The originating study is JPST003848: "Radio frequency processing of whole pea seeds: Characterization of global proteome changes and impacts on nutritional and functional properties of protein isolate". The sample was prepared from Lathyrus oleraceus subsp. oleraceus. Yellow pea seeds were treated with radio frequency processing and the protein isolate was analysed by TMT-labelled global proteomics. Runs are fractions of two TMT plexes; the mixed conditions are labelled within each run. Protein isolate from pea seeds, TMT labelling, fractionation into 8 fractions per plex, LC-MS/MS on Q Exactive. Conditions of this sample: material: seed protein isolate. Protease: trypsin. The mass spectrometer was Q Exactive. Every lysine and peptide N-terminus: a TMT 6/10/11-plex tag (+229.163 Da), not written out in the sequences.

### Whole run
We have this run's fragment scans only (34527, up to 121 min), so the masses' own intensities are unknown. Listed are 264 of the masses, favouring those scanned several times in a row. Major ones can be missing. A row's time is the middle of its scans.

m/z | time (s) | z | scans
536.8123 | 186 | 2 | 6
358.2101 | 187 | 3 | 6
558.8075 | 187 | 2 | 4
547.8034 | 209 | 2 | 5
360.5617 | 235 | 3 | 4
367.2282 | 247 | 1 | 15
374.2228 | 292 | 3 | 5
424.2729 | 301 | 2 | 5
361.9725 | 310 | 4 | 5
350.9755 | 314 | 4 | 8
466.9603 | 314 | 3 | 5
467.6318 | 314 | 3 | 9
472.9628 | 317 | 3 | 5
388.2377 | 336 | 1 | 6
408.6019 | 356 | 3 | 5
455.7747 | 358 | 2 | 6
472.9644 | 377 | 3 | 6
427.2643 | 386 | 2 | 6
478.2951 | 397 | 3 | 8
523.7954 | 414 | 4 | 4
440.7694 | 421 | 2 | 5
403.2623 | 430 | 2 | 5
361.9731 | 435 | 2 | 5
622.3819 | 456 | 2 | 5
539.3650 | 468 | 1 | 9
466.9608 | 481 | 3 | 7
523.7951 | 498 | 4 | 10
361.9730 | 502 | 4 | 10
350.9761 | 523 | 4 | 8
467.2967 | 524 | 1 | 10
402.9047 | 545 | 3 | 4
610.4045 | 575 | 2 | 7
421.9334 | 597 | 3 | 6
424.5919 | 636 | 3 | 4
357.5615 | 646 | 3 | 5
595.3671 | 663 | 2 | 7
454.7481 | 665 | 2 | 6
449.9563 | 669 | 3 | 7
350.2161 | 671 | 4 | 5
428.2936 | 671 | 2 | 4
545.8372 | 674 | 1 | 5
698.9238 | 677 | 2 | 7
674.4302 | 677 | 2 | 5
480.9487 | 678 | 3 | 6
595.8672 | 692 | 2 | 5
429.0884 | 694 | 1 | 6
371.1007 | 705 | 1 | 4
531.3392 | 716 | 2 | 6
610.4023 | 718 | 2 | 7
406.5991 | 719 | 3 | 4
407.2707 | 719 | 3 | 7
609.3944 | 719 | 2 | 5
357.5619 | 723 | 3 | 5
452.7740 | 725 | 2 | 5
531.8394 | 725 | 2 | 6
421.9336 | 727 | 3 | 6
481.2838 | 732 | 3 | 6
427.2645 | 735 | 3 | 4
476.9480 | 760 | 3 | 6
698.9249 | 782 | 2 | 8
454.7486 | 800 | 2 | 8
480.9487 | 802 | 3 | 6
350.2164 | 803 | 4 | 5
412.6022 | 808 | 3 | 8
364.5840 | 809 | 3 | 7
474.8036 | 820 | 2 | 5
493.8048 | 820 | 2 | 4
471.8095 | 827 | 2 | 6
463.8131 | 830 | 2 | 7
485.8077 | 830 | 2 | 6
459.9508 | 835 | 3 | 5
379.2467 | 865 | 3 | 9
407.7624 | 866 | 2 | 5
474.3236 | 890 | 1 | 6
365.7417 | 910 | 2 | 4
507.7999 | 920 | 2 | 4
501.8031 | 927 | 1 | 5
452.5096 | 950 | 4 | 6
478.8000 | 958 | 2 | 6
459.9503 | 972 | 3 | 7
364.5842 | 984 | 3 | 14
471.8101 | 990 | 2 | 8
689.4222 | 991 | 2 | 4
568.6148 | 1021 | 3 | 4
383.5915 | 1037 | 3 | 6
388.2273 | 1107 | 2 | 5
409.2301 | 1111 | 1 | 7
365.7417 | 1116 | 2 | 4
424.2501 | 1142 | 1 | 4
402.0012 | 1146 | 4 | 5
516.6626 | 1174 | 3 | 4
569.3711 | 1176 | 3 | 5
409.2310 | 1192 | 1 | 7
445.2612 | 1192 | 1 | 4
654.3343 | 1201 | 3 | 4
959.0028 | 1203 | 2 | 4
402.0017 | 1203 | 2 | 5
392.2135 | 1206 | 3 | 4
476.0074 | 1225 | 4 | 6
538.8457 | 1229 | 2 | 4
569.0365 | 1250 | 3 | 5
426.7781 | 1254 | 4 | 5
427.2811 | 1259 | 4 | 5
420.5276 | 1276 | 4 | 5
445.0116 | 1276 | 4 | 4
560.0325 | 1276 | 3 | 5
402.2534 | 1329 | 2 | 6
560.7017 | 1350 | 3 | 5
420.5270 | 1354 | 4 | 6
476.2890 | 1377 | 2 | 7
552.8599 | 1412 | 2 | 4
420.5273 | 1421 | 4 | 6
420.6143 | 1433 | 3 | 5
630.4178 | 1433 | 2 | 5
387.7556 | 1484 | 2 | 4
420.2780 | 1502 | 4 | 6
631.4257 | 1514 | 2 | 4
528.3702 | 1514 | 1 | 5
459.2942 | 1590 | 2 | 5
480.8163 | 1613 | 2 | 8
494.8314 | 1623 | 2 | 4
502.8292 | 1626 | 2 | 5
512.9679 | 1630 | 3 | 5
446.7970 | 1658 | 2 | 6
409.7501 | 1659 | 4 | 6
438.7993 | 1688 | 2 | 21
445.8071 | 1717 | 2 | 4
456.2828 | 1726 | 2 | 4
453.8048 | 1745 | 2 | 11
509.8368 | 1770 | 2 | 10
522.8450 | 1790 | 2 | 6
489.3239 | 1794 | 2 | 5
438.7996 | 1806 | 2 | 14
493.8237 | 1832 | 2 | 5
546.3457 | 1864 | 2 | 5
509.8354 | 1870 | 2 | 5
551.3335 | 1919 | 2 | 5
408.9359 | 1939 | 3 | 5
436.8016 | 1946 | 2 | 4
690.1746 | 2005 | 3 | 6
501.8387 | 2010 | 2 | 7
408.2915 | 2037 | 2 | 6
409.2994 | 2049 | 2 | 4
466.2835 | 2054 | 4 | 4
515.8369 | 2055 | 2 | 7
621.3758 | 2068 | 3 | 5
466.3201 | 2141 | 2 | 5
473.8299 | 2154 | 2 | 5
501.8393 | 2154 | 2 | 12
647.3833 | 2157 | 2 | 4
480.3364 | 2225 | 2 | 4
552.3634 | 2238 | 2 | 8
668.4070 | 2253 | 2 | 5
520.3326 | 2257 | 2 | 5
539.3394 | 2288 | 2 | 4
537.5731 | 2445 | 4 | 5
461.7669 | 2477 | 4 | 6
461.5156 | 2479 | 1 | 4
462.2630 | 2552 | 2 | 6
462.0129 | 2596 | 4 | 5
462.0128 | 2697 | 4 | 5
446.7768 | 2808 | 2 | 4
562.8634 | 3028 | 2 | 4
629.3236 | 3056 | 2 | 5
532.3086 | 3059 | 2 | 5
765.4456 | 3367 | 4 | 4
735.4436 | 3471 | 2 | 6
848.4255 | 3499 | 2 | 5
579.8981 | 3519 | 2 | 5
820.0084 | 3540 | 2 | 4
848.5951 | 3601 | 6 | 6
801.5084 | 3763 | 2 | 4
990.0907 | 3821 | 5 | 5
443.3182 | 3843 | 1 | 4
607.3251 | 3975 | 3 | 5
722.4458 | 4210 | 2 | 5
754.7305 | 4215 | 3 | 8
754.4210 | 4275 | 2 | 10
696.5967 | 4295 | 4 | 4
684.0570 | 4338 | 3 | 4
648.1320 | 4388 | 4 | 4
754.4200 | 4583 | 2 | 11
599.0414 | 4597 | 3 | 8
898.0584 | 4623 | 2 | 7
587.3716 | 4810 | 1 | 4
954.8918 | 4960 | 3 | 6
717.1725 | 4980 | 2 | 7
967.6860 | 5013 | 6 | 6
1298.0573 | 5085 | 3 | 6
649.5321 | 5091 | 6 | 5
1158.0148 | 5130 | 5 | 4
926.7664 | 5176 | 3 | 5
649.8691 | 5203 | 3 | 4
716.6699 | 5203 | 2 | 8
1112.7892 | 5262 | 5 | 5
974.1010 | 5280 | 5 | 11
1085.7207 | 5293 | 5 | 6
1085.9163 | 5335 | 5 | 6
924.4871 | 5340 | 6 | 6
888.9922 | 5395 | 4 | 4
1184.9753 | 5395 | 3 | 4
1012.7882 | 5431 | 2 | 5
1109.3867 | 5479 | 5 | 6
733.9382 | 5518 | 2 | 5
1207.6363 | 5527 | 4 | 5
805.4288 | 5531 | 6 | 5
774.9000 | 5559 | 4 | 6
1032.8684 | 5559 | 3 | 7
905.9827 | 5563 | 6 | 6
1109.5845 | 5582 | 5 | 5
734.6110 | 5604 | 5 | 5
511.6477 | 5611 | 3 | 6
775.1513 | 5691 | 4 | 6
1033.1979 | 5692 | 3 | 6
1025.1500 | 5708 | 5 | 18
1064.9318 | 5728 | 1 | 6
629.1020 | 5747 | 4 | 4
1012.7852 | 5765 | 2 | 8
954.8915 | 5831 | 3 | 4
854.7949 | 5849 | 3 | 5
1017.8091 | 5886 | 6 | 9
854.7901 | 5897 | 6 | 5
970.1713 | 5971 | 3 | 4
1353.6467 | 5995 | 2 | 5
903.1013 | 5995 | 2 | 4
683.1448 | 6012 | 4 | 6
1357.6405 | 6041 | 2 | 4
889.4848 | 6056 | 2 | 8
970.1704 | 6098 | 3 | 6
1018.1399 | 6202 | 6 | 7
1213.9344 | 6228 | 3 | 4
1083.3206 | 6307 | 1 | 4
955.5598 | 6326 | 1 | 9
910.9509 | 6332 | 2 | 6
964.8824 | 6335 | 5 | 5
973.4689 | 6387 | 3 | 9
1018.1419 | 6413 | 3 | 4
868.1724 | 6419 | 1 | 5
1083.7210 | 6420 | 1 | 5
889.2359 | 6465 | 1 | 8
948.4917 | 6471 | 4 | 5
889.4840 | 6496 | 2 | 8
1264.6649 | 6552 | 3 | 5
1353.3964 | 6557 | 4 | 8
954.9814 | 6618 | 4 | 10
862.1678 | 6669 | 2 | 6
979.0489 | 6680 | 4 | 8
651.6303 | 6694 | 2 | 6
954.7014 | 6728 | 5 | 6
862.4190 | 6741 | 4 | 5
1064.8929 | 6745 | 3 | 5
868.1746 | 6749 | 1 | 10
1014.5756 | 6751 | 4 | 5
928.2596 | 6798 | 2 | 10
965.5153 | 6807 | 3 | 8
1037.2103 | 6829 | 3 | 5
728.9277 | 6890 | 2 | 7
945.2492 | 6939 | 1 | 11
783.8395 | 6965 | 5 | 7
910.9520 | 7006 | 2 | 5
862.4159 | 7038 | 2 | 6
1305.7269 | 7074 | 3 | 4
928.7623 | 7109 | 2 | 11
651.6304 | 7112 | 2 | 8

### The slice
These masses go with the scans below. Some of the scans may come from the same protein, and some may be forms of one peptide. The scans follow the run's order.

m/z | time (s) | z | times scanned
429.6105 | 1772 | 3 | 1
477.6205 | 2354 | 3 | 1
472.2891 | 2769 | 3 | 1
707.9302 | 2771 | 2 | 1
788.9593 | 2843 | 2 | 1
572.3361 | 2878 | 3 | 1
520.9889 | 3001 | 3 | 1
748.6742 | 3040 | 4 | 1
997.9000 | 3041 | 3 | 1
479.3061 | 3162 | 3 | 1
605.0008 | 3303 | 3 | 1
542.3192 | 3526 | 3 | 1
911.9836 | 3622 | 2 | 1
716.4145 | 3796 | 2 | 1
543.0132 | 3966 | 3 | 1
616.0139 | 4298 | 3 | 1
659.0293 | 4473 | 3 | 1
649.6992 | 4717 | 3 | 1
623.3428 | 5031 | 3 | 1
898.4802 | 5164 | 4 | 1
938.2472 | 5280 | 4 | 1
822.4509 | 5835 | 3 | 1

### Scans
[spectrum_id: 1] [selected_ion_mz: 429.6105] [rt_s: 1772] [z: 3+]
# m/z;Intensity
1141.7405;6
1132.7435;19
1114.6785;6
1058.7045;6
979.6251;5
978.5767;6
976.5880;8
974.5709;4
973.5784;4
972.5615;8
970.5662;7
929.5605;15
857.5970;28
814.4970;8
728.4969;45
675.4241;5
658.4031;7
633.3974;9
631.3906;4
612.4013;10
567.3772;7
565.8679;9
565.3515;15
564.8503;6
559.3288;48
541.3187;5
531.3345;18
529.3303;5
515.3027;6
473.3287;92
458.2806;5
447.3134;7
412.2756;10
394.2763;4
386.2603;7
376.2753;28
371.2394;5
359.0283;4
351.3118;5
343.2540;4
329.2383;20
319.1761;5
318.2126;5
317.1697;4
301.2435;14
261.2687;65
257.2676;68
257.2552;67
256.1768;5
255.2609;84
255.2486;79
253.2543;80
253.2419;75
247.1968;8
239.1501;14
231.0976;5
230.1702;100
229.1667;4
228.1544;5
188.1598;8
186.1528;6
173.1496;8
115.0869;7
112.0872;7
Interpretation: VTEVRPK
How sure: near certain
Also possible: -
From: Amine oxidase (KIW84_053182, A0A9D4WPS3)
Identified fragments:
* 376.2753 = y1 +K
* 473.3287 = y2 +P
* 728.4969 = y4 +VR
* 329.2383 = b1 +V
* 559.3288 = b3 +TE
* 658.4031 = b4 +V
* 814.4970 = b5 +R
* 612.4013 = y3-NH3
* 412.2756 = b2-H2O
* 541.3187 = b3-H2O
* 301.2435 = a1
* 531.3345 = a3
* 112.0872 = imm(R-NH3)
* 230.1702 = tag ion

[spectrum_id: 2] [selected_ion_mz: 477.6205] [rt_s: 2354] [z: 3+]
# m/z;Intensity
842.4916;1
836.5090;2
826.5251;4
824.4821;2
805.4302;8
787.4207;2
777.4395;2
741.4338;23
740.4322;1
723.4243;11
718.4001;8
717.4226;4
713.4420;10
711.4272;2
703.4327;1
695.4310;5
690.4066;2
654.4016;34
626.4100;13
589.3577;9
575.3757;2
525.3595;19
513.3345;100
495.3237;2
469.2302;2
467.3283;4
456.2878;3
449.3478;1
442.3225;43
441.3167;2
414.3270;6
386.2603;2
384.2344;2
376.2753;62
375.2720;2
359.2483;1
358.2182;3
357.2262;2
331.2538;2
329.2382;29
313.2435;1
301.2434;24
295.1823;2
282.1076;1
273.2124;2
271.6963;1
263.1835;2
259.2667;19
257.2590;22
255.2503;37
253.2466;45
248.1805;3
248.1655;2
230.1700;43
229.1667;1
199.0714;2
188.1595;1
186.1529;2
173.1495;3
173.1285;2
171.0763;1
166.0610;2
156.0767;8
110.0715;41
Interpretation: VLM[+15.9949]ESIHK
How sure: near certain
Also possible: -
From: Ribosomal protein L19 (KIW84_030949, A0A9D4XQP2)
Identified fragments:
* 376.2753 = y1 +K
* 513.3345 = y2 +H
* 357.2262 = y4^2+ +SI
* 842.4916 = y5 +E
* 329.2382 = b1 +V
* 442.3225 = b2 +L
* 589.3577 = b3 +M[+15.9949]
* 718.4001 = b4 +E
* 805.4302 = b5 +S
* 359.2483 = y1-NH3
* 495.3237 = y2-H2O
* 824.4821 = y5-H2O
* 525.3595 = b3-CH4SO
* 654.4016 = b4-CH4SO
* 741.4338 = b5-CH4SO
* 787.4207 = b5-H2O
* 301.2434 = a1
* 414.3270 = a2
* 690.4066 = a4
* 777.4395 = a5
* 456.2878 = precursor-CH4SO^3+
* 110.0715 = imm(H)
* 230.1700 = tag ion

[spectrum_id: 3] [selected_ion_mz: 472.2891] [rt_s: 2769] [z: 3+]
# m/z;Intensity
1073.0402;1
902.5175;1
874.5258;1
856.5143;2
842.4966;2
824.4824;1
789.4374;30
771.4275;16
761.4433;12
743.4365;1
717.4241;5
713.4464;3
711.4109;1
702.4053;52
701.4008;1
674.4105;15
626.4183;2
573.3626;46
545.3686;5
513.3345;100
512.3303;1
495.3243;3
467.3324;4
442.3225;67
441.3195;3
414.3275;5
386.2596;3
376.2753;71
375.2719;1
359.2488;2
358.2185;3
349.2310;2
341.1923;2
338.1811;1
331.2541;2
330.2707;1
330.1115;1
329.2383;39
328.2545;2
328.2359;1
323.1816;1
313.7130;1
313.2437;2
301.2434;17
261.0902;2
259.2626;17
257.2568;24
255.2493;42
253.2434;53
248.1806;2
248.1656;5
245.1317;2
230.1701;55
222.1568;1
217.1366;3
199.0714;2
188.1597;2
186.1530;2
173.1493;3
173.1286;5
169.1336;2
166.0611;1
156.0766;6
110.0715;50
Relative to scan 2, the neutral mass is about 15.99 Da lighter. The peaks in common include scan 2's b1, b2, y1, y2 and y5. Shifted by that mass: scan 2's b3 to 573.3626, b4 to 702.4053, b5 to 789.4374.
Interpretation: VLMESIHK
How sure: near certain
Also possible: -
From: Ribosomal protein L19 (KIW84_030949, A0A9D4XQP2)
Identified fragments:
* 376.2753 = y1 +K
* 513.3345 = y2 +H
* 626.4183 = y3 +I
* 313.7130 = y3^2+
* 713.4464 = y4 +S
* 842.4966 = y5 +E
* 329.2383 = b1 +V
* 442.3225 = b2 +L
* 573.3626 = b3 +M
* 702.4053 = b4 +E
* 789.4374 = b5 +S
* 902.5175 = b6 +I
* 359.2488 = y1-NH3
* 495.3243 = y2-H2O
* 824.4824 = y5-H2O
* 771.4275 = b5-H2O
* 301.2434 = a1
* 414.3275 = a2
* 545.3686 = a3
* 674.4105 = a4
* 761.4433 = a5
* 874.5258 = a6
* 217.1366 = LM-CO internal
* 245.1317 = LM internal
* 261.0902 = ME internal
* 338.1811 = SIH internal
* 110.0715 = imm(H)
* 230.1701 = tag ion

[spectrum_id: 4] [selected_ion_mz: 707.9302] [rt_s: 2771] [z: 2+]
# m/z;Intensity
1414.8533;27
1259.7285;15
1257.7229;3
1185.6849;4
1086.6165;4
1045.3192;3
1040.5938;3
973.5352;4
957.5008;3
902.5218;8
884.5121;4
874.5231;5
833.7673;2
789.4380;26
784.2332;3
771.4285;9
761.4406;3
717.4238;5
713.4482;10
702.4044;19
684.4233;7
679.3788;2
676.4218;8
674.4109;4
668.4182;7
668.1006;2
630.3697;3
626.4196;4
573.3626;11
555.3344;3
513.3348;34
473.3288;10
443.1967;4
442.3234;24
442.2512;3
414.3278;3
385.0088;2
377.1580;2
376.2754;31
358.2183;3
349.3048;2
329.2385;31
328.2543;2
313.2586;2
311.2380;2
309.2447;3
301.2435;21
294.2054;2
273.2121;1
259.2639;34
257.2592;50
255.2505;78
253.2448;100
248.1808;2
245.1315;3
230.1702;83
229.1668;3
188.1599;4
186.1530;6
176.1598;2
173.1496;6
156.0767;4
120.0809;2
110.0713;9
Same neutral mass as scan 3, at another charge and at about the same time. Shared peaks include scan 3's b3, b4, b5, b6, y1, y2, y3 and y4.
Interpretation: VLMESIHK
How sure: near certain
Also possible: -
From: Ribosomal protein L19 (KIW84_030949, A0A9D4XQP2)
Identified fragments:
* 376.2754 = y1 +K
* 513.3348 = y2 +H
* 626.4196 = y3 +I
* 713.4482 = y4 +S
* 973.5352 = y6 +ME
* 1086.6165 = y7 +L
* 329.2385 = b1 +V
* 442.3234 = b2 +L
* 573.3626 = b3 +M
* 702.4044 = b4 +E
* 789.4380 = b5 +S
* 902.5218 = b6 +I
* 771.4285 = b5-H2O
* 884.5121 = b6-H2O
* 301.2435 = a1
* 414.3278 = a2
* 674.4109 = a4
* 761.4406 = a5
* 874.5231 = a6
* 1414.8533 = precursor
* 110.0713 = imm(H)
* 230.1702 = tag ion

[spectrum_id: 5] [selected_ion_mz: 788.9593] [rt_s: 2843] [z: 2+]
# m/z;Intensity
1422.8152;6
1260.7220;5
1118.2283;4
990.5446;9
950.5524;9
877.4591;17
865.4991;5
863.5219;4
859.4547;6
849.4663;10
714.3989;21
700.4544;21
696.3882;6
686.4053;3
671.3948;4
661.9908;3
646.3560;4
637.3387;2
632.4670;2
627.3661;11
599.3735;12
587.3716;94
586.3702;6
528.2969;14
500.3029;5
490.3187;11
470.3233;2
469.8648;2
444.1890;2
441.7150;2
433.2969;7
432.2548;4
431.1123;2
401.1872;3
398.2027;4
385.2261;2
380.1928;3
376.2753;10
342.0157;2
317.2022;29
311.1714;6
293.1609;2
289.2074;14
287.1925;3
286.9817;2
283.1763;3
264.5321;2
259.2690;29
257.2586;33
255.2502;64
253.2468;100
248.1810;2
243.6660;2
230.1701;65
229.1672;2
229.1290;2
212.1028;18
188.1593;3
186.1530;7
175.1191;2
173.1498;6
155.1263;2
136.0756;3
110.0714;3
Interpretation: SPNVSYLPGGK
How sure: near certain
Also possible: -
From: Prohibitin (KIW84_056413, A0A9D4X0K8)
Identified fragments:
* 376.2753 = y1 +K
* 433.2969 = y2 +G
* 490.3187 = y3 +G
* 587.3716 = y4 +P
* 700.4544 = y5 +L
* 863.5219 = y6 +Y
* 950.5524 = y7 +S
* 1260.7220 = y10 +PNV
* 317.2022 = b1 +S
* 528.2969 = b3 +PN
* 627.3661 = b4 +V
* 714.3989 = b5 +S
* 877.4591 = b6 +Y
* 990.5446 = b7 +L
* 696.3882 = b5-H2O
* 859.4547 = b6-H2O
* 289.2074 = a1
* 500.3029 = a3
* 599.3735 = a4
* 686.4053 = a5
* 849.4663 = a6
* 212.1028 = PN internal
* 311.1714 = PNV internal
* 398.2027 = PNVS internal
* 136.0756 = imm(Y)
* 230.1701 = tag ion

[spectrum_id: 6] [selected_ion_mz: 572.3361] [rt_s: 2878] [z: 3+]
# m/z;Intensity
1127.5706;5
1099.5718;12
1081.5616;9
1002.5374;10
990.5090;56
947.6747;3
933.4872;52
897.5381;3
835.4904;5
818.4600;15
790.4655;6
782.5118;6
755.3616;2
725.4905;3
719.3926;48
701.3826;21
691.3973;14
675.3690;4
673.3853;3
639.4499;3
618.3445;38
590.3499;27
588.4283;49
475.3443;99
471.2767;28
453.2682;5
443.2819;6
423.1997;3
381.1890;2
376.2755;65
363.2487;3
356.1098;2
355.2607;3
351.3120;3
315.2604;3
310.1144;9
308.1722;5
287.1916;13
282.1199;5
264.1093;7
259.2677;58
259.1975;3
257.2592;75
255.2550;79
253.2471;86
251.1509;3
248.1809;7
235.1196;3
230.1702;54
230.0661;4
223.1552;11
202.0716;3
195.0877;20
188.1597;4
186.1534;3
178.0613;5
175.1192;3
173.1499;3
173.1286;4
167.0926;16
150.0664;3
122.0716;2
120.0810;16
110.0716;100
Interpretation: GPSFTVDGHIVK
How sure: near certain
Also possible: -
From: Amine oxidase (KIW84_053182, A0A9D4WPS3)
Identified fragments:
* 376.2755 = y1 +K
* 475.3443 = y2 +V
* 588.4283 = y3 +I
* 725.4905 = y4 +H
* 363.2487 = y4^2+
* 782.5118 = y5 +G
* 897.5381 = y6 +D
* 287.1916 = b1 +G
* 471.2767 = b3 +PS
* 618.3445 = b4 +F
* 719.3926 = b5 +T
* 818.4600 = b6 +V
* 933.4872 = b7 +D
* 990.5090 = b8 +G
* 1127.5706 = b9 +H
* 453.2682 = b3-H2O
* 701.3826 = b5-H2O
* 259.1975 = a1
* 443.2819 = a3
* 590.3499 = a4
* 691.3973 = a5
* 790.4655 = a6
* 1099.5718 = a9
* 167.0926 = GH-CO internal
* 195.0877 = GH internal
* 223.1552 = HI-CO internal
* 251.1509 = HI internal
* 308.1722 = GHI internal
* 310.1144 = DGH internal
* 423.1997 = DGHI internal
* 110.0716 = imm(H)
* 120.0810 = imm(F)
* 230.1702 = tag ion

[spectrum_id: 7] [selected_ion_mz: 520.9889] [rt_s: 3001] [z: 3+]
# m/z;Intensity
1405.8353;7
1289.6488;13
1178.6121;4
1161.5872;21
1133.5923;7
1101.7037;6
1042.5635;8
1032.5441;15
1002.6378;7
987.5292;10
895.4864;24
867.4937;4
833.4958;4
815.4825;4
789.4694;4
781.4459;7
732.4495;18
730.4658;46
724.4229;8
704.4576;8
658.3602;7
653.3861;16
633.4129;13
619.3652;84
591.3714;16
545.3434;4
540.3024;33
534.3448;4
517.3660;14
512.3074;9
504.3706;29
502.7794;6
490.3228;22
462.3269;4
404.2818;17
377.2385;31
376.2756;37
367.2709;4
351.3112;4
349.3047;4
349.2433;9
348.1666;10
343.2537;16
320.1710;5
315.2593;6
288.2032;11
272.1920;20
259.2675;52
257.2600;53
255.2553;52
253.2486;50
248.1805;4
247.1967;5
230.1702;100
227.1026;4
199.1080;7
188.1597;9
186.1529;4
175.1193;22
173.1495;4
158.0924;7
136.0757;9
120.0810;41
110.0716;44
Interpretation: unassigned

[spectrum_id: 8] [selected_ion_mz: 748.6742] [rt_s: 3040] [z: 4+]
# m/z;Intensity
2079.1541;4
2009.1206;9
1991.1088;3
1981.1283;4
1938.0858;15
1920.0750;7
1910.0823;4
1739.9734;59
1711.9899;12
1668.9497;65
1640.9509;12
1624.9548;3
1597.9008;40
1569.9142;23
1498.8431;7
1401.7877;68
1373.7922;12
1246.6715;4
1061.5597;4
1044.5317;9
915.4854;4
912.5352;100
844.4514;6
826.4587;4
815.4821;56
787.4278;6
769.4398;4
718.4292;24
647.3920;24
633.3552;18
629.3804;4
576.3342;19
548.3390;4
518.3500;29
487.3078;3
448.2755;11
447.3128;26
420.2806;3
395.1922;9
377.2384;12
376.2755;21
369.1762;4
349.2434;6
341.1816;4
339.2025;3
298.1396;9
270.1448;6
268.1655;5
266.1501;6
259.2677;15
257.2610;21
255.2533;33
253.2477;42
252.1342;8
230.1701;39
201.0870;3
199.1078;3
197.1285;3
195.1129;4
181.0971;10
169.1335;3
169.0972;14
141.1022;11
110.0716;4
Interpretation: FAQGPGGAEKPVAAPTAAPPAEAAK
How sure: very likely
Also possible: -
From: Ribosomal protein L19 (KIW84_030949, A0A9D4XQP2)
Identified fragments:
* 376.2755 = y1 +K
* 447.3128 = y2 +A
* 518.3500 = y3 +A
* 647.3920 = y4 +E
* 718.4292 = y5 +A
* 815.4821 = y6 +P
* 912.5352 = y7 +P
* 377.2384 = b1 +F
* 448.2755 = b2 +A
* 576.3342 = b3 +Q
* 633.3552 = b4 +G
* 787.4278 = b6 +PG
* 844.4514 = b7 +G
* 915.4854 = b8 +A
* 1044.5317 = b9 +E
* 1401.7877 = b10 +K
* 1498.8431 = b11 +P
* 1597.9008 = b12 +V
* 1668.9497 = b13 +A
* 1739.9734 = b14 +A
* 1938.0858 = b16 +PT
* 2009.1206 = b17 +A
* 629.3804 = y4-H2O
* 826.4587 = b13-NH3^2+
* 1920.0750 = b16-H2O
* 1991.1088 = b17-H2O
* 349.2434 = a1
* 420.2806 = a2
* 548.3390 = a3
* 1373.7922 = a10
* 1569.9142 = a12
* 1640.9509 = a13
* 1711.9899 = a14
* 1910.0823 = a16
* 1981.1283 = a17
* 141.1022 = AP-CO internal
* 169.0972 = AP internal
* 169.1335 = PV-CO internal
* 181.0971 = PT-H2O internal
* 195.1129 = PP internal
* 197.1285 = PV internal
* 199.1078 = PT internal
* 201.0870 = AE internal
* 252.1342 = APT-H2O internal
* 266.1501 = APP internal
* 268.1655 = PVA internal
* 270.1448 = APT internal
* 298.1396 = PAE internal
* 339.2025 = PVAA internal
* 341.1816 = AAPT internal
* 369.1762 = PAEA internal
* 395.1922 = PPAE internal
* 487.3078 = EK internal
* 769.4398 = PGGAEK internal
* 230.1701 = tag ion

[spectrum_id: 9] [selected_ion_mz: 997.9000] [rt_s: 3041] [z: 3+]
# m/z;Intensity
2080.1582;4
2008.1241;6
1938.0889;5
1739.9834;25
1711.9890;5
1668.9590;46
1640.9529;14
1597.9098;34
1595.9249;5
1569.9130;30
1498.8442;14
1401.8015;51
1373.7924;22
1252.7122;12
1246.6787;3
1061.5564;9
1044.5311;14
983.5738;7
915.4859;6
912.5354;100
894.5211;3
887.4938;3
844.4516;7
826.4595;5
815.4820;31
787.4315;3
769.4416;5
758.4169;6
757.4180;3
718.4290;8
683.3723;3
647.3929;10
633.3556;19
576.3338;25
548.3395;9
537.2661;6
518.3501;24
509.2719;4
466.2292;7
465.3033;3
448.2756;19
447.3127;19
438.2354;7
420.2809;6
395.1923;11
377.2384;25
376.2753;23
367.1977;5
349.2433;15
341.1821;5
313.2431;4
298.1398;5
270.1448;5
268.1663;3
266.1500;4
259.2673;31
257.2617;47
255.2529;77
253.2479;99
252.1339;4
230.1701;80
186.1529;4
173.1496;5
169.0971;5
Same neutral mass as scan 8, at another charge and at about the same time. Shared peaks include that scan's b16, y1, y2, y3, y4, y5, y6 and y7.
Interpretation: FAQGPGGAEKPVAAPTAAPPAEAAK
How sure: near certain
Also possible: -
From: Ribosomal protein L19 (KIW84_030949, A0A9D4XQP2)
Identified fragments:
* 376.2753 = y1 +K
* 447.3127 = y2 +A
* 518.3501 = y3 +A
* 647.3929 = y4 +E
* 718.4290 = y5 +A
* 815.4820 = y6 +P
* 912.5354 = y7 +P
* 983.5738 = y8 +A
* 1252.7122 = y11 +PTA
* 377.2384 = b1 +F
* 448.2756 = b2 +A
* 576.3338 = b3 +Q
* 633.3556 = b4 +G
* 787.4315 = b6 +PG
* 844.4516 = b7 +G
* 915.4859 = b8 +A
* 1044.5311 = b9 +E
* 1401.8015 = b10 +K
* 1498.8442 = b11 +P
* 1597.9098 = b12 +V
* 1668.9590 = b13 +A
* 1739.9834 = b14 +A
* 1938.0889 = b16 +PT
* 2080.1582 = b18 +AA
* 894.5211 = y7-H2O
* 826.4595 = b13-NH3^2+
* 349.2433 = a1
* 420.2809 = a2
* 548.3395 = a3
* 887.4938 = a8
* 1373.7924 = a10
* 1569.9130 = a12
* 1640.9529 = a13
* 1711.9890 = a14
* 169.0971 = AP internal
* 252.1339 = APT-H2O internal
* 266.1500 = APP internal
* 268.1663 = PVA internal
* 270.1448 = APT internal
* 298.1398 = PAE internal
* 341.1821 = AAPT internal
* 395.1923 = PPAE internal
* 438.2354 = PTAAP internal
* 466.2292 = PPAEA internal
* 537.2661 = PPAEAA internal
* 769.4416 = PGGAEK internal
* 230.1701 = tag ion

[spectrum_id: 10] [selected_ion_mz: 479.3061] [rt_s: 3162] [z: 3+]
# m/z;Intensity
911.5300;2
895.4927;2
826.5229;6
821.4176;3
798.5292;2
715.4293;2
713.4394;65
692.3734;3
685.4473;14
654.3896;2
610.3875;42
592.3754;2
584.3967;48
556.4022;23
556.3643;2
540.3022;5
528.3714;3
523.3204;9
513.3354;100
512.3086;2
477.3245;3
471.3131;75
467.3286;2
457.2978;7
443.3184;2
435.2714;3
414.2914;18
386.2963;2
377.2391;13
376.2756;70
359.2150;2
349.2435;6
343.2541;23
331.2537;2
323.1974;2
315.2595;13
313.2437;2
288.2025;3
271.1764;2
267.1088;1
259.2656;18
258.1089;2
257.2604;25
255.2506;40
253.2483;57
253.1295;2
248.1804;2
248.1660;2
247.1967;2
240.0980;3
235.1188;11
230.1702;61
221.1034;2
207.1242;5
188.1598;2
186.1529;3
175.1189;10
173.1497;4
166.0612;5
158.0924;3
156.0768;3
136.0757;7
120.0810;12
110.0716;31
Interpretation: IAGIELPHK
How sure: near certain
Also possible: -
From: Importin subunit beta-1 (KIW84_052354, A0A9D5AHA8)
Identified fragments:
* 376.2756 = y1 +K
* 513.3354 = y2 +H
* 610.3875 = y3 +P
* 343.2541 = b1 +I
* 414.2914 = b2 +A
* 471.3131 = b3 +G
* 584.3967 = b4 +I
* 713.4394 = b5 +E
* 826.5229 = b6 +L
* 592.3754 = y3-H2O
* 315.2595 = a1
* 386.2963 = a2
* 443.3184 = a3
* 556.4022 = a4
* 685.4473 = a5
* 798.5292 = a6
* 207.1242 = PH-CO internal
* 235.1188 = PH internal
* 110.0716 = imm(H)
* 230.1702 = tag ion

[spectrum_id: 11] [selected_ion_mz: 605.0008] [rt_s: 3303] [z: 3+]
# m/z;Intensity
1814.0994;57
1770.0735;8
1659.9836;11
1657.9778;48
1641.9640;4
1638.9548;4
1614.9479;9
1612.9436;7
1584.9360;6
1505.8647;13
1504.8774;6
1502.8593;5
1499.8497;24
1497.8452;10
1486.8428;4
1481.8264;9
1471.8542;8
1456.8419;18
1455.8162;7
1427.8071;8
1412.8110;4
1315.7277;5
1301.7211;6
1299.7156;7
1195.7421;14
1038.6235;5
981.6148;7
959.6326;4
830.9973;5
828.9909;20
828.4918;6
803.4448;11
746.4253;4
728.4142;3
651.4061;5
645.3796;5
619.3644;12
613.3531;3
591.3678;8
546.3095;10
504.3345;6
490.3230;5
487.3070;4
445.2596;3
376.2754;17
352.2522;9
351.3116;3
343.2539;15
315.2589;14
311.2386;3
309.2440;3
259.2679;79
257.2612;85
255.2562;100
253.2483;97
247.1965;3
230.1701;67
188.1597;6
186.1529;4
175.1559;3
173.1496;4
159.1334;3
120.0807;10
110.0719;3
Interpretation: NTTVTGVEMFQK
How sure: very likely
Also possible: -
From: Elongation factor Tu (KIW84_053455, A0A9D4WT90)
Identified fragments:
* 376.2754 = y1 +K
* 504.3345 = y2 +Q
* 651.4061 = y3 +F
* 445.2596 = b2 +NT
* 546.3095 = b3 +T
* 645.3796 = b4 +V
* 746.4253 = b5 +T
* 803.4448 = b6 +G
* 487.3070 = y2-NH3
* 728.4142 = b5-H2O
* 120.0807 = imm(F)
* 230.1701 = tag ion

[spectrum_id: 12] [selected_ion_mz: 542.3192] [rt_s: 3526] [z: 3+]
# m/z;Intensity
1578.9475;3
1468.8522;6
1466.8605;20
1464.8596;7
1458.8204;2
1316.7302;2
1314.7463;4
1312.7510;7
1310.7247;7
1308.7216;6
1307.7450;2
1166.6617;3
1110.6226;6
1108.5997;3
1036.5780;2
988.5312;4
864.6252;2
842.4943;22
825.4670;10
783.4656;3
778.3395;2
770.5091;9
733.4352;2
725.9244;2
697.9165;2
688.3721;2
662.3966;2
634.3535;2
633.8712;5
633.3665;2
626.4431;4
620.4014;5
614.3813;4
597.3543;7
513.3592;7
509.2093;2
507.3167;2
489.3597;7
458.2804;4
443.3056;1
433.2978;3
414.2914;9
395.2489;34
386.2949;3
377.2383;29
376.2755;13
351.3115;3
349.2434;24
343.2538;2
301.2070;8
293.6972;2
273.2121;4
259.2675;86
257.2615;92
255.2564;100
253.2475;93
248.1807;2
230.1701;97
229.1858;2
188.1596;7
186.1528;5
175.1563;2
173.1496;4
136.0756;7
Interpretation: IDRLDYMLK
How sure: very likely
Also possible: -
From: Uncharacterized protein (KIW84_044937, A0A9D4XHP6)
Identified fragments:
* 376.2755 = y1 +K
* 489.3597 = y2 +L
* 620.4014 = y3 +M
* 783.4656 = y4 +Y
* 343.2538 = b1 +I
* 458.2804 = b2 +D
* 614.3813 = b3 +R
* 842.4943 = b5 +LD
* 597.3543 = b3-NH3
* 825.4670 = b5-NH3
* 988.5312 = b6-NH3
* 136.0756 = imm(Y)
* 230.1701 = tag ion

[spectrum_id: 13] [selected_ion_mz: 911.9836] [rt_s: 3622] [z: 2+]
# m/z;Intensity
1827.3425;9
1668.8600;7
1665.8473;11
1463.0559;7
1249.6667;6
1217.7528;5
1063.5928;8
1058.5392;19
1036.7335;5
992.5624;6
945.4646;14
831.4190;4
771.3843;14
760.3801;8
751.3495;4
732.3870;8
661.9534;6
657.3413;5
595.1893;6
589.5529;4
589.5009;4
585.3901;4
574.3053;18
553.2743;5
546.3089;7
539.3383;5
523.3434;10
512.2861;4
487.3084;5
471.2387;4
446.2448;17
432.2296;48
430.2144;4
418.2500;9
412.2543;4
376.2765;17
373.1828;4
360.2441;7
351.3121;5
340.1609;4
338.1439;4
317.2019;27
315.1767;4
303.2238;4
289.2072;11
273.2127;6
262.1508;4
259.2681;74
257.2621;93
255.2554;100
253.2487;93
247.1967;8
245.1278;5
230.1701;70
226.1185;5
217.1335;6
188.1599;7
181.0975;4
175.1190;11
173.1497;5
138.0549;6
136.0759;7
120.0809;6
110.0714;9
Interpretation: SEQWAGGLLVYQSR
How sure: near certain
Also possible: -
From: Amine oxidase (KIW84_053182, A0A9D4WPS3)
Identified fragments:
* 175.1190 = y1 +R
* 262.1508 = y2 +S
* 553.2743 = y4 +YQ
* 992.5624 = y9
* 1063.5928 = y10 +A
* 1249.6667 = y11 +W
* 317.2019 = b1 +S
* 446.2448 = b2 +E
* 574.3053 = b3 +Q
* 760.3801 = b4 +W
* 831.4190 = b5 +A
* 945.4646 = b7 +GG
* 1058.5392 = b8 +L
* 245.1278 = y2-NH3
* 373.1828 = y3-NH3
* 289.2072 = a1
* 418.2500 = a2
* 546.3089 = a3
* 732.3870 = a4
* 136.0759 = imm(Y)
* 230.1701 = tag ion

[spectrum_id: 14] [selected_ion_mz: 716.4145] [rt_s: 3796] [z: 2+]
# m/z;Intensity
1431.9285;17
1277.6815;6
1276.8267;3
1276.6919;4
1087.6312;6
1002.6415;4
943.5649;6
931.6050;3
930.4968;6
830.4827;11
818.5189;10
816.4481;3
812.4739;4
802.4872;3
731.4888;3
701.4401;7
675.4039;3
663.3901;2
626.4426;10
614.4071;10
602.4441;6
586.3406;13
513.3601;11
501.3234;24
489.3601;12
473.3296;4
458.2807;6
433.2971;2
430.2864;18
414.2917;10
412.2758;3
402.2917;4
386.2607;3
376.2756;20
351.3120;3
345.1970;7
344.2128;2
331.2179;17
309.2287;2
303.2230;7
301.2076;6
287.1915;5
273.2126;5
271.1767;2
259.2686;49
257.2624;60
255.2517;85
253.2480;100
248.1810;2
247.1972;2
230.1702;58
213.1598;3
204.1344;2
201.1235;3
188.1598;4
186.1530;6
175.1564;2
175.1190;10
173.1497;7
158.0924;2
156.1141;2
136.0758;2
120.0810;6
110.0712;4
Interpretation: DLQMVNLTLR
How sure: very likely
Also possible: -
From: Prohibitin (KIW84_056413, A0A9D4X0K8)
Identified fragments:
* 175.1190 = y1 +R
* 1087.6312 = y9
* 345.1970 = b1 +D
* 458.2807 = b2 +L
* 586.3406 = b3 +Q
* 816.4481 = b5 +MV
* 930.4968 = b6 +N
* 158.0924 = y1-NH3
* 271.1767 = y2-NH3
* 430.2864 = a2
* 230.1702 = tag ion
Likely also present: TVAISEILK, 2+, precursor 716.47. Ions: y1 376.2756, y2 489.3601, b3 501.3234, y3 602.4441, b4 614.4071, b5 701.4401, y4 731.4888, y5 818.5189, b6 830.4827, y6 931.6050, b7 943.5649, y7 1002.6415

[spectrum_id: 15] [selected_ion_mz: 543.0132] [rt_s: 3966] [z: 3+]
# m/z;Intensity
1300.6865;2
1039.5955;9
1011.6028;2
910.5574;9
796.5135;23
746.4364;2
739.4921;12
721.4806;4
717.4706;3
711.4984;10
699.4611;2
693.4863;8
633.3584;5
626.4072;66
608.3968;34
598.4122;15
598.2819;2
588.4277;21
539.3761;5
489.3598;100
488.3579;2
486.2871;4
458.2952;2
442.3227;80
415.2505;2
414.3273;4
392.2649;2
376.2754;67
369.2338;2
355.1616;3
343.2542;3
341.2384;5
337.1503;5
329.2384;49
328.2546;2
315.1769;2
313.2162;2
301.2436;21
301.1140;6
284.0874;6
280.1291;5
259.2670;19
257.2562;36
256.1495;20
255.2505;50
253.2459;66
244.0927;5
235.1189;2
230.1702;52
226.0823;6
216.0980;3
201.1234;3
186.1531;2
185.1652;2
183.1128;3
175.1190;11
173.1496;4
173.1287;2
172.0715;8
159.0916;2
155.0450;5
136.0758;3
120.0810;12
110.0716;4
Interpretation: VLPSIGNEVLK
How sure: near certain
Also possible: -
From: Prohibitin (KIW84_056413, A0A9D4X0K8)
Identified fragments:
* 376.2754 = y1 +K
* 489.3598 = y2 +L
* 588.4277 = y3 +V
* 717.4706 = y4 +E
* 329.2384 = b1 +V
* 442.3227 = b2 +L
* 539.3761 = b3 +P
* 626.4072 = b4 +S
* 739.4921 = b5 +I
* 796.5135 = b6 +G
* 910.5574 = b7 +N
* 1039.5955 = b8 +E
* 699.4611 = y4-H2O
* 608.3968 = b4-H2O
* 721.4806 = b5-H2O
* 301.2436 = a1
* 414.3273 = a2
* 598.4122 = a4
* 711.4984 = a5
* 1011.6028 = a8
* 172.0715 = GN internal
* 173.1287 = SI-CO internal
* 183.1128 = SI-H2O internal
* 201.1234 = SI internal
* 216.0980 = NE-CO internal
* 226.0823 = NE-H2O internal
* 244.0927 = NE internal
* 301.1140 = GNE internal
* 598.2819 = PSIGNE internal
* 230.1702 = tag ion

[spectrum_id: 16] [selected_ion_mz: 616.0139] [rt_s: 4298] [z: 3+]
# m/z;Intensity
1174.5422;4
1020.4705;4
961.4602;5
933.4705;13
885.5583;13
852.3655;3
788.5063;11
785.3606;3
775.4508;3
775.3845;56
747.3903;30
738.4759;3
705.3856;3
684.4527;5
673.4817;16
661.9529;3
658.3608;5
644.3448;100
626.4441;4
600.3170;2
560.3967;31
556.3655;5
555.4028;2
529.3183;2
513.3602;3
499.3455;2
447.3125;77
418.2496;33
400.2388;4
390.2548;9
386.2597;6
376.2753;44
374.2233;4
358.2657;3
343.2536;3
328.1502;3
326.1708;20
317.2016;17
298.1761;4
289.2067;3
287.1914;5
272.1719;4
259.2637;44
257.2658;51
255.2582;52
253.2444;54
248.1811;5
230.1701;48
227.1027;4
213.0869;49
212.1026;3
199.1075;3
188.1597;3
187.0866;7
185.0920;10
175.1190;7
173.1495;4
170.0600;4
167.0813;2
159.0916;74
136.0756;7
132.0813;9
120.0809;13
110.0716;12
Interpretation: STPEMWPDLIAK
How sure: near certain
Also possible: -
From: Beta-galactosidase (KIW84_071897, A0A9D4VLY0)
Identified fragments:
* 376.2753 = y1 +K
* 447.3125 = y2 +A
* 560.3967 = y3 +I
* 673.4817 = y4 +L
* 788.5063 = y5 +D
* 885.5583 = y6 +P
* 317.2016 = b1 +S
* 418.2496 = b2 +T
* 644.3448 = b4 +PE
* 775.3845 = b5 +M
* 961.4602 = b6 +W
* 358.2657 = y1-H2O
* 400.2388 = b2-H2O
* 289.2067 = a1
* 390.2548 = a2
* 747.3903 = a5
* 933.4705 = a6
* 185.0920 = PD-CO internal
* 199.1075 = TP internal
* 213.0869 = PD internal
* 227.1027 = PE internal
* 326.1708 = PDL internal
* 328.1502 = TPE internal
* 159.0916 = imm(W)
* 230.1701 = tag ion

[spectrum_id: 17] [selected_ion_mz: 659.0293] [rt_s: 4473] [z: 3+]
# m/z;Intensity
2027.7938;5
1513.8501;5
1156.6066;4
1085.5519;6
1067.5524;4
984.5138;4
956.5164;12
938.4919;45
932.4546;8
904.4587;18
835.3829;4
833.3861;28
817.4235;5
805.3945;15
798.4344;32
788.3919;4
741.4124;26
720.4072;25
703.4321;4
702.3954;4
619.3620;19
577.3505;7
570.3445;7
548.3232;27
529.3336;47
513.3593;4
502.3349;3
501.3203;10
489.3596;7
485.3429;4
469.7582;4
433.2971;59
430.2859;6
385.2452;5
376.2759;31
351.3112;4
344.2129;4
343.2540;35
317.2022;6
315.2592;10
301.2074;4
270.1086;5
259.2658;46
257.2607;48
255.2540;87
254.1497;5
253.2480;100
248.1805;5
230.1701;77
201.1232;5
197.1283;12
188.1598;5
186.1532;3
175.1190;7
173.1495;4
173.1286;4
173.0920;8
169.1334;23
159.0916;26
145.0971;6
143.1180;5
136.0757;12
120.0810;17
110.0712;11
Interpretation: LWPDGWTAVTADGK
How sure: near certain
Also possible: -
From: Methionine aminopeptidase (KIW84_076421, A0A9D4ZZE9)
Identified fragments:
* 376.2759 = y1 +K
* 433.2971 = y2 +G
* 548.3232 = y3 +D
* 619.3620 = y4 +A
* 720.4072 = y5 +T
* 343.2540 = b1 +L
* 529.3336 = b2 +W
* 741.4124 = b4 +PD
* 798.4344 = b5 +G
* 984.5138 = b6 +W
* 1085.5519 = b7 +T
* 1156.6066 = b8 +A
* 702.3954 = y5-H2O
* 1067.5524 = b7-H2O
* 315.2592 = a1
* 956.5164 = a6
* 270.1086 = PDG internal
* 159.0916 = imm(W)
* 230.1701 = tag ion

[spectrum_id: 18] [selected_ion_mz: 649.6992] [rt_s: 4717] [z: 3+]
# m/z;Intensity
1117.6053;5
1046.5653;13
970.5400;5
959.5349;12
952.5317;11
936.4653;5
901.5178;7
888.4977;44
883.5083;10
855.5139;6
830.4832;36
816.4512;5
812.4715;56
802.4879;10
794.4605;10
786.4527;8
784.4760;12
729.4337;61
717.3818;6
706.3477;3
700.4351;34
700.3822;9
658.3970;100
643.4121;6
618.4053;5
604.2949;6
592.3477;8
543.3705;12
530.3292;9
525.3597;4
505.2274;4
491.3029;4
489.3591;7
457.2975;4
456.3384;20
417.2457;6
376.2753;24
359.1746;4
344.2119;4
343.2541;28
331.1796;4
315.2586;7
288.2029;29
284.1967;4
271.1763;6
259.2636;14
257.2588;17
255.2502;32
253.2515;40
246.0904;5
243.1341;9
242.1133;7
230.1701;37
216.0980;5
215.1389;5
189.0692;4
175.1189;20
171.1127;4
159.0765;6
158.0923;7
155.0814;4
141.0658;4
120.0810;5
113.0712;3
Interpretation: LISDATASAGMGLIELR
How sure: near certain
Also possible: -
From: Prohibitin (KIW84_056413, A0A9D4X0K8)
Identified fragments:
* 175.1189 = y1 +R
* 288.2029 = y2 +L
* 417.2457 = y3 +E
* 530.3292 = y4 +I
* 643.4121 = y5 +L
* 700.4351 = y6 +G
* 888.4977 = y8 +GM
* 959.5349 = y9 +A
* 1046.5653 = y10 +S
* 1117.6053 = y11 +A
* 343.2541 = b1 +L
* 456.3384 = b2 +I
* 543.3705 = b3 +S
* 658.3970 = b4 +D
* 729.4337 = b5 +A
* 830.4832 = b6 +T
* 901.5178 = b7 +A
* 158.0923 = y1-NH3
* 271.1763 = y2-NH3
* 525.3597 = b3-H2O
* 812.4715 = b6-H2O
* 883.5083 = b7-H2O
* 970.5400 = b8-H2O
* 315.2586 = a1
* 802.4879 = a6
* 141.0658 = AS-H2O internal
* 159.0765 = AS internal
* 171.1127 = GL internal
* 189.0692 = GM internal
* 215.1389 = IE-CO internal
* 216.0980 = SAG internal
* 243.1341 = IE internal
* 246.0904 = GMG internal
* 284.1967 = GLI internal
* 359.1746 = GMGL internal
* 230.1701 = tag ion

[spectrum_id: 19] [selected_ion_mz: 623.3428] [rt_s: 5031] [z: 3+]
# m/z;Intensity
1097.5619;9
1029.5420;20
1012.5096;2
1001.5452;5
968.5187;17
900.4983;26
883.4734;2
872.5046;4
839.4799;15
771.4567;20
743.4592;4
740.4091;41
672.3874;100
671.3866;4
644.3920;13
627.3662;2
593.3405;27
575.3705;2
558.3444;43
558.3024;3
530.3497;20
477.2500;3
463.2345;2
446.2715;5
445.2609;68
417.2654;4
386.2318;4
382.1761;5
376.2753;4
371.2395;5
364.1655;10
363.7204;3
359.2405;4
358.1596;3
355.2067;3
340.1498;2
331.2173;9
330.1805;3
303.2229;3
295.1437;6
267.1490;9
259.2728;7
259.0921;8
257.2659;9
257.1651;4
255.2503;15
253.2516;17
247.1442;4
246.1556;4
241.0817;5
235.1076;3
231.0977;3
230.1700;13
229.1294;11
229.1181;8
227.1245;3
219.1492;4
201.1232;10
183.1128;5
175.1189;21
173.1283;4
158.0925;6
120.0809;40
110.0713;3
Interpretation: TNLNVEEVFFSIAR
How sure: near certain
Also possible: -
From: Ras- protein RABE1a (KIW84_031801, A0A9D4XRM0)
Identified fragments:
* 175.1189 = y1 +R
* 246.1556 = y2 +A
* 359.2405 = y3 +I
* 446.2715 = y4 +S
* 593.3405 = y5 +F
* 740.4091 = y6 +F
* 839.4799 = y7 +V
* 968.5187 = y8 +E
* 1097.5619 = y9 +E
* 331.2173 = b1 +T
* 445.2609 = b2 +N
* 558.3444 = b3 +L
* 672.3874 = b4 +N
* 771.4567 = b5 +V
* 900.4983 = b6 +E
* 1029.5420 = b7 +E
* 158.0925 = y1-NH3
* 229.1294 = y2-NH3
* 883.4734 = b6-NH3
* 1012.5096 = b7-NH3
* 303.2229 = a1
* 417.2654 = a2
* 530.3497 = a3
* 644.3920 = a4
* 743.4592 = a5
* 872.5046 = a6
* 1001.5452 = a7
* 173.1283 = SI-CO internal
* 183.1128 = SI-H2O internal
* 201.1232 = SI internal
* 219.1492 = VF-CO internal
* 229.1181 = VE internal
* 231.0977 = EE-CO internal
* 235.1076 = FS internal
* 241.0817 = EE-H2O internal
* 247.1442 = VF internal
* 259.0921 = EE internal
* 267.1490 = FF-CO internal
* 295.1437 = FF internal
* 340.1498 = VEE-H2O internal
* 358.1596 = VEE internal
* 364.1655 = FFS-H2O internal
* 382.1761 = FFS internal
* 120.0809 = imm(F)
* 230.1700 = tag ion

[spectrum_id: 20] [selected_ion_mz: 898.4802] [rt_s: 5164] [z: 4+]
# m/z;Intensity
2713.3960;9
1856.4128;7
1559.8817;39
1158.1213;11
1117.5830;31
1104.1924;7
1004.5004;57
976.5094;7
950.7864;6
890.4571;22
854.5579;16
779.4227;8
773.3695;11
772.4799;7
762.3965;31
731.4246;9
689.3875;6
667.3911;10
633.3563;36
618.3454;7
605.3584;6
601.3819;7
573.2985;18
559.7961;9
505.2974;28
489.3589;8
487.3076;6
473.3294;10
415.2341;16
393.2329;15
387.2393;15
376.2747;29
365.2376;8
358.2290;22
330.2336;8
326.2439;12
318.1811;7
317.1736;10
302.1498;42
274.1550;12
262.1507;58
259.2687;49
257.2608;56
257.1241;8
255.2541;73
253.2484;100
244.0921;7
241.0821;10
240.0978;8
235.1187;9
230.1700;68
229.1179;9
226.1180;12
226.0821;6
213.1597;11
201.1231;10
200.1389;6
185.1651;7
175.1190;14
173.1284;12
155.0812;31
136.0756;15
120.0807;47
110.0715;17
Interpretation: QFQEQNLPGFLVSLSGELANEEKPVDSR at M+1
How sure: very likely
Also possible: -
From: Importin subunit beta-1 (KIW84_052354, A0A9D5AHA8)
Identified fragments:
* 175.1190 = y1 +R
* 262.1507 = y2 +S
* 573.2985 = y5 +PVD
* 358.2290 = b1 +Q
* 505.2974 = b2 +F
* 633.3563 = b3 +Q
* 762.3965 = b4 +E
* 890.4571 = b5 +Q
* 1004.5004 = b6 +N
* 1117.5830 = b7 +L
* 330.2336 = a1
* 605.3584 = a3
* 976.5094 = a6
* 302.1498 = PGF internal
* 318.1811 = GFL internal
* 415.2341 = LPGF internal
* 120.0807 = imm(F)
* 230.1700 = tag ion

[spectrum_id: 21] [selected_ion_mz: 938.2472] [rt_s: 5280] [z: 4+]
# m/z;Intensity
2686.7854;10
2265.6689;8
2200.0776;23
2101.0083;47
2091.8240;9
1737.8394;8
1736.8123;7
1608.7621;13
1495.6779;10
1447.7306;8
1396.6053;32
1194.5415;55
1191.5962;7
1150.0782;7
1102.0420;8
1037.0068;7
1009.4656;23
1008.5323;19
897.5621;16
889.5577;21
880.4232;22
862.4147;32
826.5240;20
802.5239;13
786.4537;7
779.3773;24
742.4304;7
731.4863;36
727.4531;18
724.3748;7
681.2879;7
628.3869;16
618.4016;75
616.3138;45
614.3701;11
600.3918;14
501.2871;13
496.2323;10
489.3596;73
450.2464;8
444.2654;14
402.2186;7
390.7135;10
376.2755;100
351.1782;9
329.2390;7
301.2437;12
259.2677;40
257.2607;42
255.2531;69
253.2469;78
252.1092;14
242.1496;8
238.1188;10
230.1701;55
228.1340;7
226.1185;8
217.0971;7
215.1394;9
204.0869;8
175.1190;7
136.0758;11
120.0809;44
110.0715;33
Interpretation: VDGDYTENASDVLQIHNVVTSLNFSAIEIK
How sure: near certain
Also possible: -
From: G3BP-like protein (KIW84_031958, A0A9D5AY48)
Identified fragments:
* 376.2755 = y1 +K
* 489.3596 = y2 +I
* 618.4016 = y3 +E
* 731.4863 = y4 +I
* 802.5239 = y5 +A
* 889.5577 = y6 +S
* 329.2390 = b1 +V
* 444.2654 = b2 +D
* 501.2871 = b3 +G
* 616.3138 = b4 +D
* 779.3773 = b5 +Y
* 880.4232 = b6 +T
* 1009.4656 = b7 +E
* 1194.5415 = b9 +NA
* 1396.6053 = b11 +SD
* 1495.6779 = b12 +V
* 1608.7621 = b13 +L
* 1736.8123 = b14 +Q
* 2101.0083 = b17 +IHN
* 2200.0776 = b18 +V
* 1150.0782 = b19^2+ +V
* 600.3918 = y3-H2O
* 862.4147 = b6-H2O
* 1191.5962 = b20-H2O^2+
* 301.2437 = a1
* 228.1340 = LN internal
* 242.1496 = LQ internal
* 252.1092 = HN internal
* 351.1782 = HNV internal
* 450.2464 = HNVV internal
* 110.0715 = imm(H)
* 120.0809 = imm(F)
* 136.0758 = imm(Y)
* 230.1701 = tag ion

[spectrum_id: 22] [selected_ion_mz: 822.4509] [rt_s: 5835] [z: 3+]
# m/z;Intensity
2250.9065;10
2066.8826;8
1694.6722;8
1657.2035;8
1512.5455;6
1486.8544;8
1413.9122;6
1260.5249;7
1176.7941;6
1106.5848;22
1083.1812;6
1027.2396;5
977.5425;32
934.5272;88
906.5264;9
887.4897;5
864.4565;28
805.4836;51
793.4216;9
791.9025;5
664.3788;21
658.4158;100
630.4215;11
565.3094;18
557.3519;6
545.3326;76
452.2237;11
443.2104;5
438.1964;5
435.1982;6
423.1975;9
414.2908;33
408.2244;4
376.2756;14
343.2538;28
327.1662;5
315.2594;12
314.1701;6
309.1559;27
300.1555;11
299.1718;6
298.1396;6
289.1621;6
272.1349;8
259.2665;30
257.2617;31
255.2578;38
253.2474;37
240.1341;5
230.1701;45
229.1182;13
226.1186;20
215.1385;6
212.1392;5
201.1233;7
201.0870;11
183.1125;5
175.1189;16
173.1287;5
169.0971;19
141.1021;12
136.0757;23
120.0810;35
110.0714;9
Interpretation: LAMLFEPAGTVEIAEVIYNR
How sure: near certain
Also possible: -
From: 31 kDa ribonucleoprotein (KIW84_011798, A0A9D5BFW5)
Identified fragments:
* 175.1189 = y1 +R
* 289.1621 = y2 +N
* 452.2237 = y3 +Y
* 565.3094 = y4 +I
* 664.3788 = y5 +V
* 793.4216 = y6 +E
* 864.4565 = y7 +A
* 977.5425 = y8 +I
* 1106.5848 = y9 +E
* 343.2538 = b1 +L
* 414.2908 = b2 +A
* 545.3326 = b3 +M
* 658.4158 = b4 +L
* 805.4836 = b5 +F
* 934.5272 = b6 +E
* 272.1349 = y2-NH3
* 435.1982 = y3-NH3
* 315.2594 = a1
* 630.4215 = a4
* 906.5264 = a6
* 141.1021 = PA-CO internal
* 169.0971 = PA internal
* 173.1287 = TV-CO internal
* 183.1125 = TV-H2O internal
* 201.0870 = AE internal
* 201.1233 = TV internal
* 226.1186 = PAG internal
* 229.1182 = VE internal
* 298.1396 = EPA internal
* 300.1555 = AEV internal
* 314.1701 = EIA internal
* 327.1662 = PAGT internal
* 443.2104 = EIAE internal
* 120.0810 = imm(F)
* 136.0757 = imm(Y)
* 230.1701 = tag ion

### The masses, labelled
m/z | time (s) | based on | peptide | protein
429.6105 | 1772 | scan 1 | VTEVRPK | Amine oxidase (A0A9D4WPS3)
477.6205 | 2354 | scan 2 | VLM[+15.9949]ESIHK | Ribosomal protein L19 (A0A9D4XQP2)
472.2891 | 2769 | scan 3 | VLMESIHK | Ribosomal protein L19 (A0A9D4XQP2)
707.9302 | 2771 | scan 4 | VLMESIHK | Ribosomal protein L19 (A0A9D4XQP2)
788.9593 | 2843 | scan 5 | SPNVSYLPGGK | Prohibitin (A0A9D4X0K8)
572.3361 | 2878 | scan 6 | GPSFTVDGHIVK | Amine oxidase (A0A9D4WPS3)
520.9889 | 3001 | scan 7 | unassigned | -
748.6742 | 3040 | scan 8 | FAQGPGGAEKPVAAPTAAPPAEAAK | Ribosomal protein L19 (A0A9D4XQP2)
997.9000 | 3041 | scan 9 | FAQGPGGAEKPVAAPTAAPPAEAAK | Ribosomal protein L19 (A0A9D4XQP2)
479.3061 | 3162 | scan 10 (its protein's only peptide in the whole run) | IAGIELPHK | Importin subunit beta-1 (A0A9D5AHA8) (rests on one peptide)
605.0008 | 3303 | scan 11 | NTTVTGVEMFQK | Elongation factor Tu (A0A9D4WT90)
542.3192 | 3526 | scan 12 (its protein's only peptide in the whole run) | IDRLDYMLK | Uncharacterized protein (A0A9D4XHP6) (rests on one peptide)
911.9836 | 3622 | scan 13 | SEQWAGGLLVYQSR | Amine oxidase (A0A9D4WPS3)
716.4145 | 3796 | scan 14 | DLQMVNLTLR | Prohibitin (A0A9D4X0K8)
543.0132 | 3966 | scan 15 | VLPSIGNEVLK | Prohibitin (A0A9D4X0K8)
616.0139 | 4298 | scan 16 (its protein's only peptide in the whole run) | STPEMWPDLIAK | Beta-galactosidase (A0A9D4VLY0) (rests on one peptide)
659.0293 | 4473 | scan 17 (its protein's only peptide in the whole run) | LWPDGWTAVTADGK | Methionine aminopeptidase (A0A9D4ZZE9) (rests on one peptide)
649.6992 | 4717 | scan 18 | LISDATASAGMGLIELR | Prohibitin (A0A9D4X0K8)
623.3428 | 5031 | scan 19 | TNLNVEEVFFSIAR | Ras- protein RABE1a (A0A9D4XRM0)
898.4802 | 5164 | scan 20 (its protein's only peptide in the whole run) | QFQEQNLPGFLVSLSGELANEEKPVDSR at M+1 | Importin subunit beta-1 (A0A9D5AHA8) (rests on one peptide)
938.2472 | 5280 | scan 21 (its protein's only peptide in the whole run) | VDGDYTENASDVLQIHNVVTSLNFSAIEIK | G3BP-like protein (A0A9D5AY48) (rests on one peptide)
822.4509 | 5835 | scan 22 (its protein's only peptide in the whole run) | LAMLFEPAGTVEIAEVIYNR | 31 kDa ribonucleoprotein (A0A9D5BFW5) (rests on one peptide)

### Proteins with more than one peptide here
- Scans 1, 6 and 13: 3 peptides of Amine oxidase (KIW84_053182, A0A9D4WPS3). These scans cover residues 303-314, 443-449 and 639-652 of its 732 residues.
- Scans 2, 3, 4, 8 and 9: 2 peptides of Ribosomal protein L19 (KIW84_030949, A0A9D4XQP2). These scans cover residues 140-147 and 184-208 of its 222 residues.
- Scans 5, 14, 15 and 18: 4 peptides of Prohibitin (KIW84_056413, A0A9D4X0K8). These scans cover residues 89-98, 123-133, 228-244 and 259-269 of its 279 residues.
- Scans 10 and 20: 2 peptides of Importin subunit beta-1 (KIW84_052354, A0A9D5AHA8). These scans cover residues 29-56 and 119-127 of its 871 residues.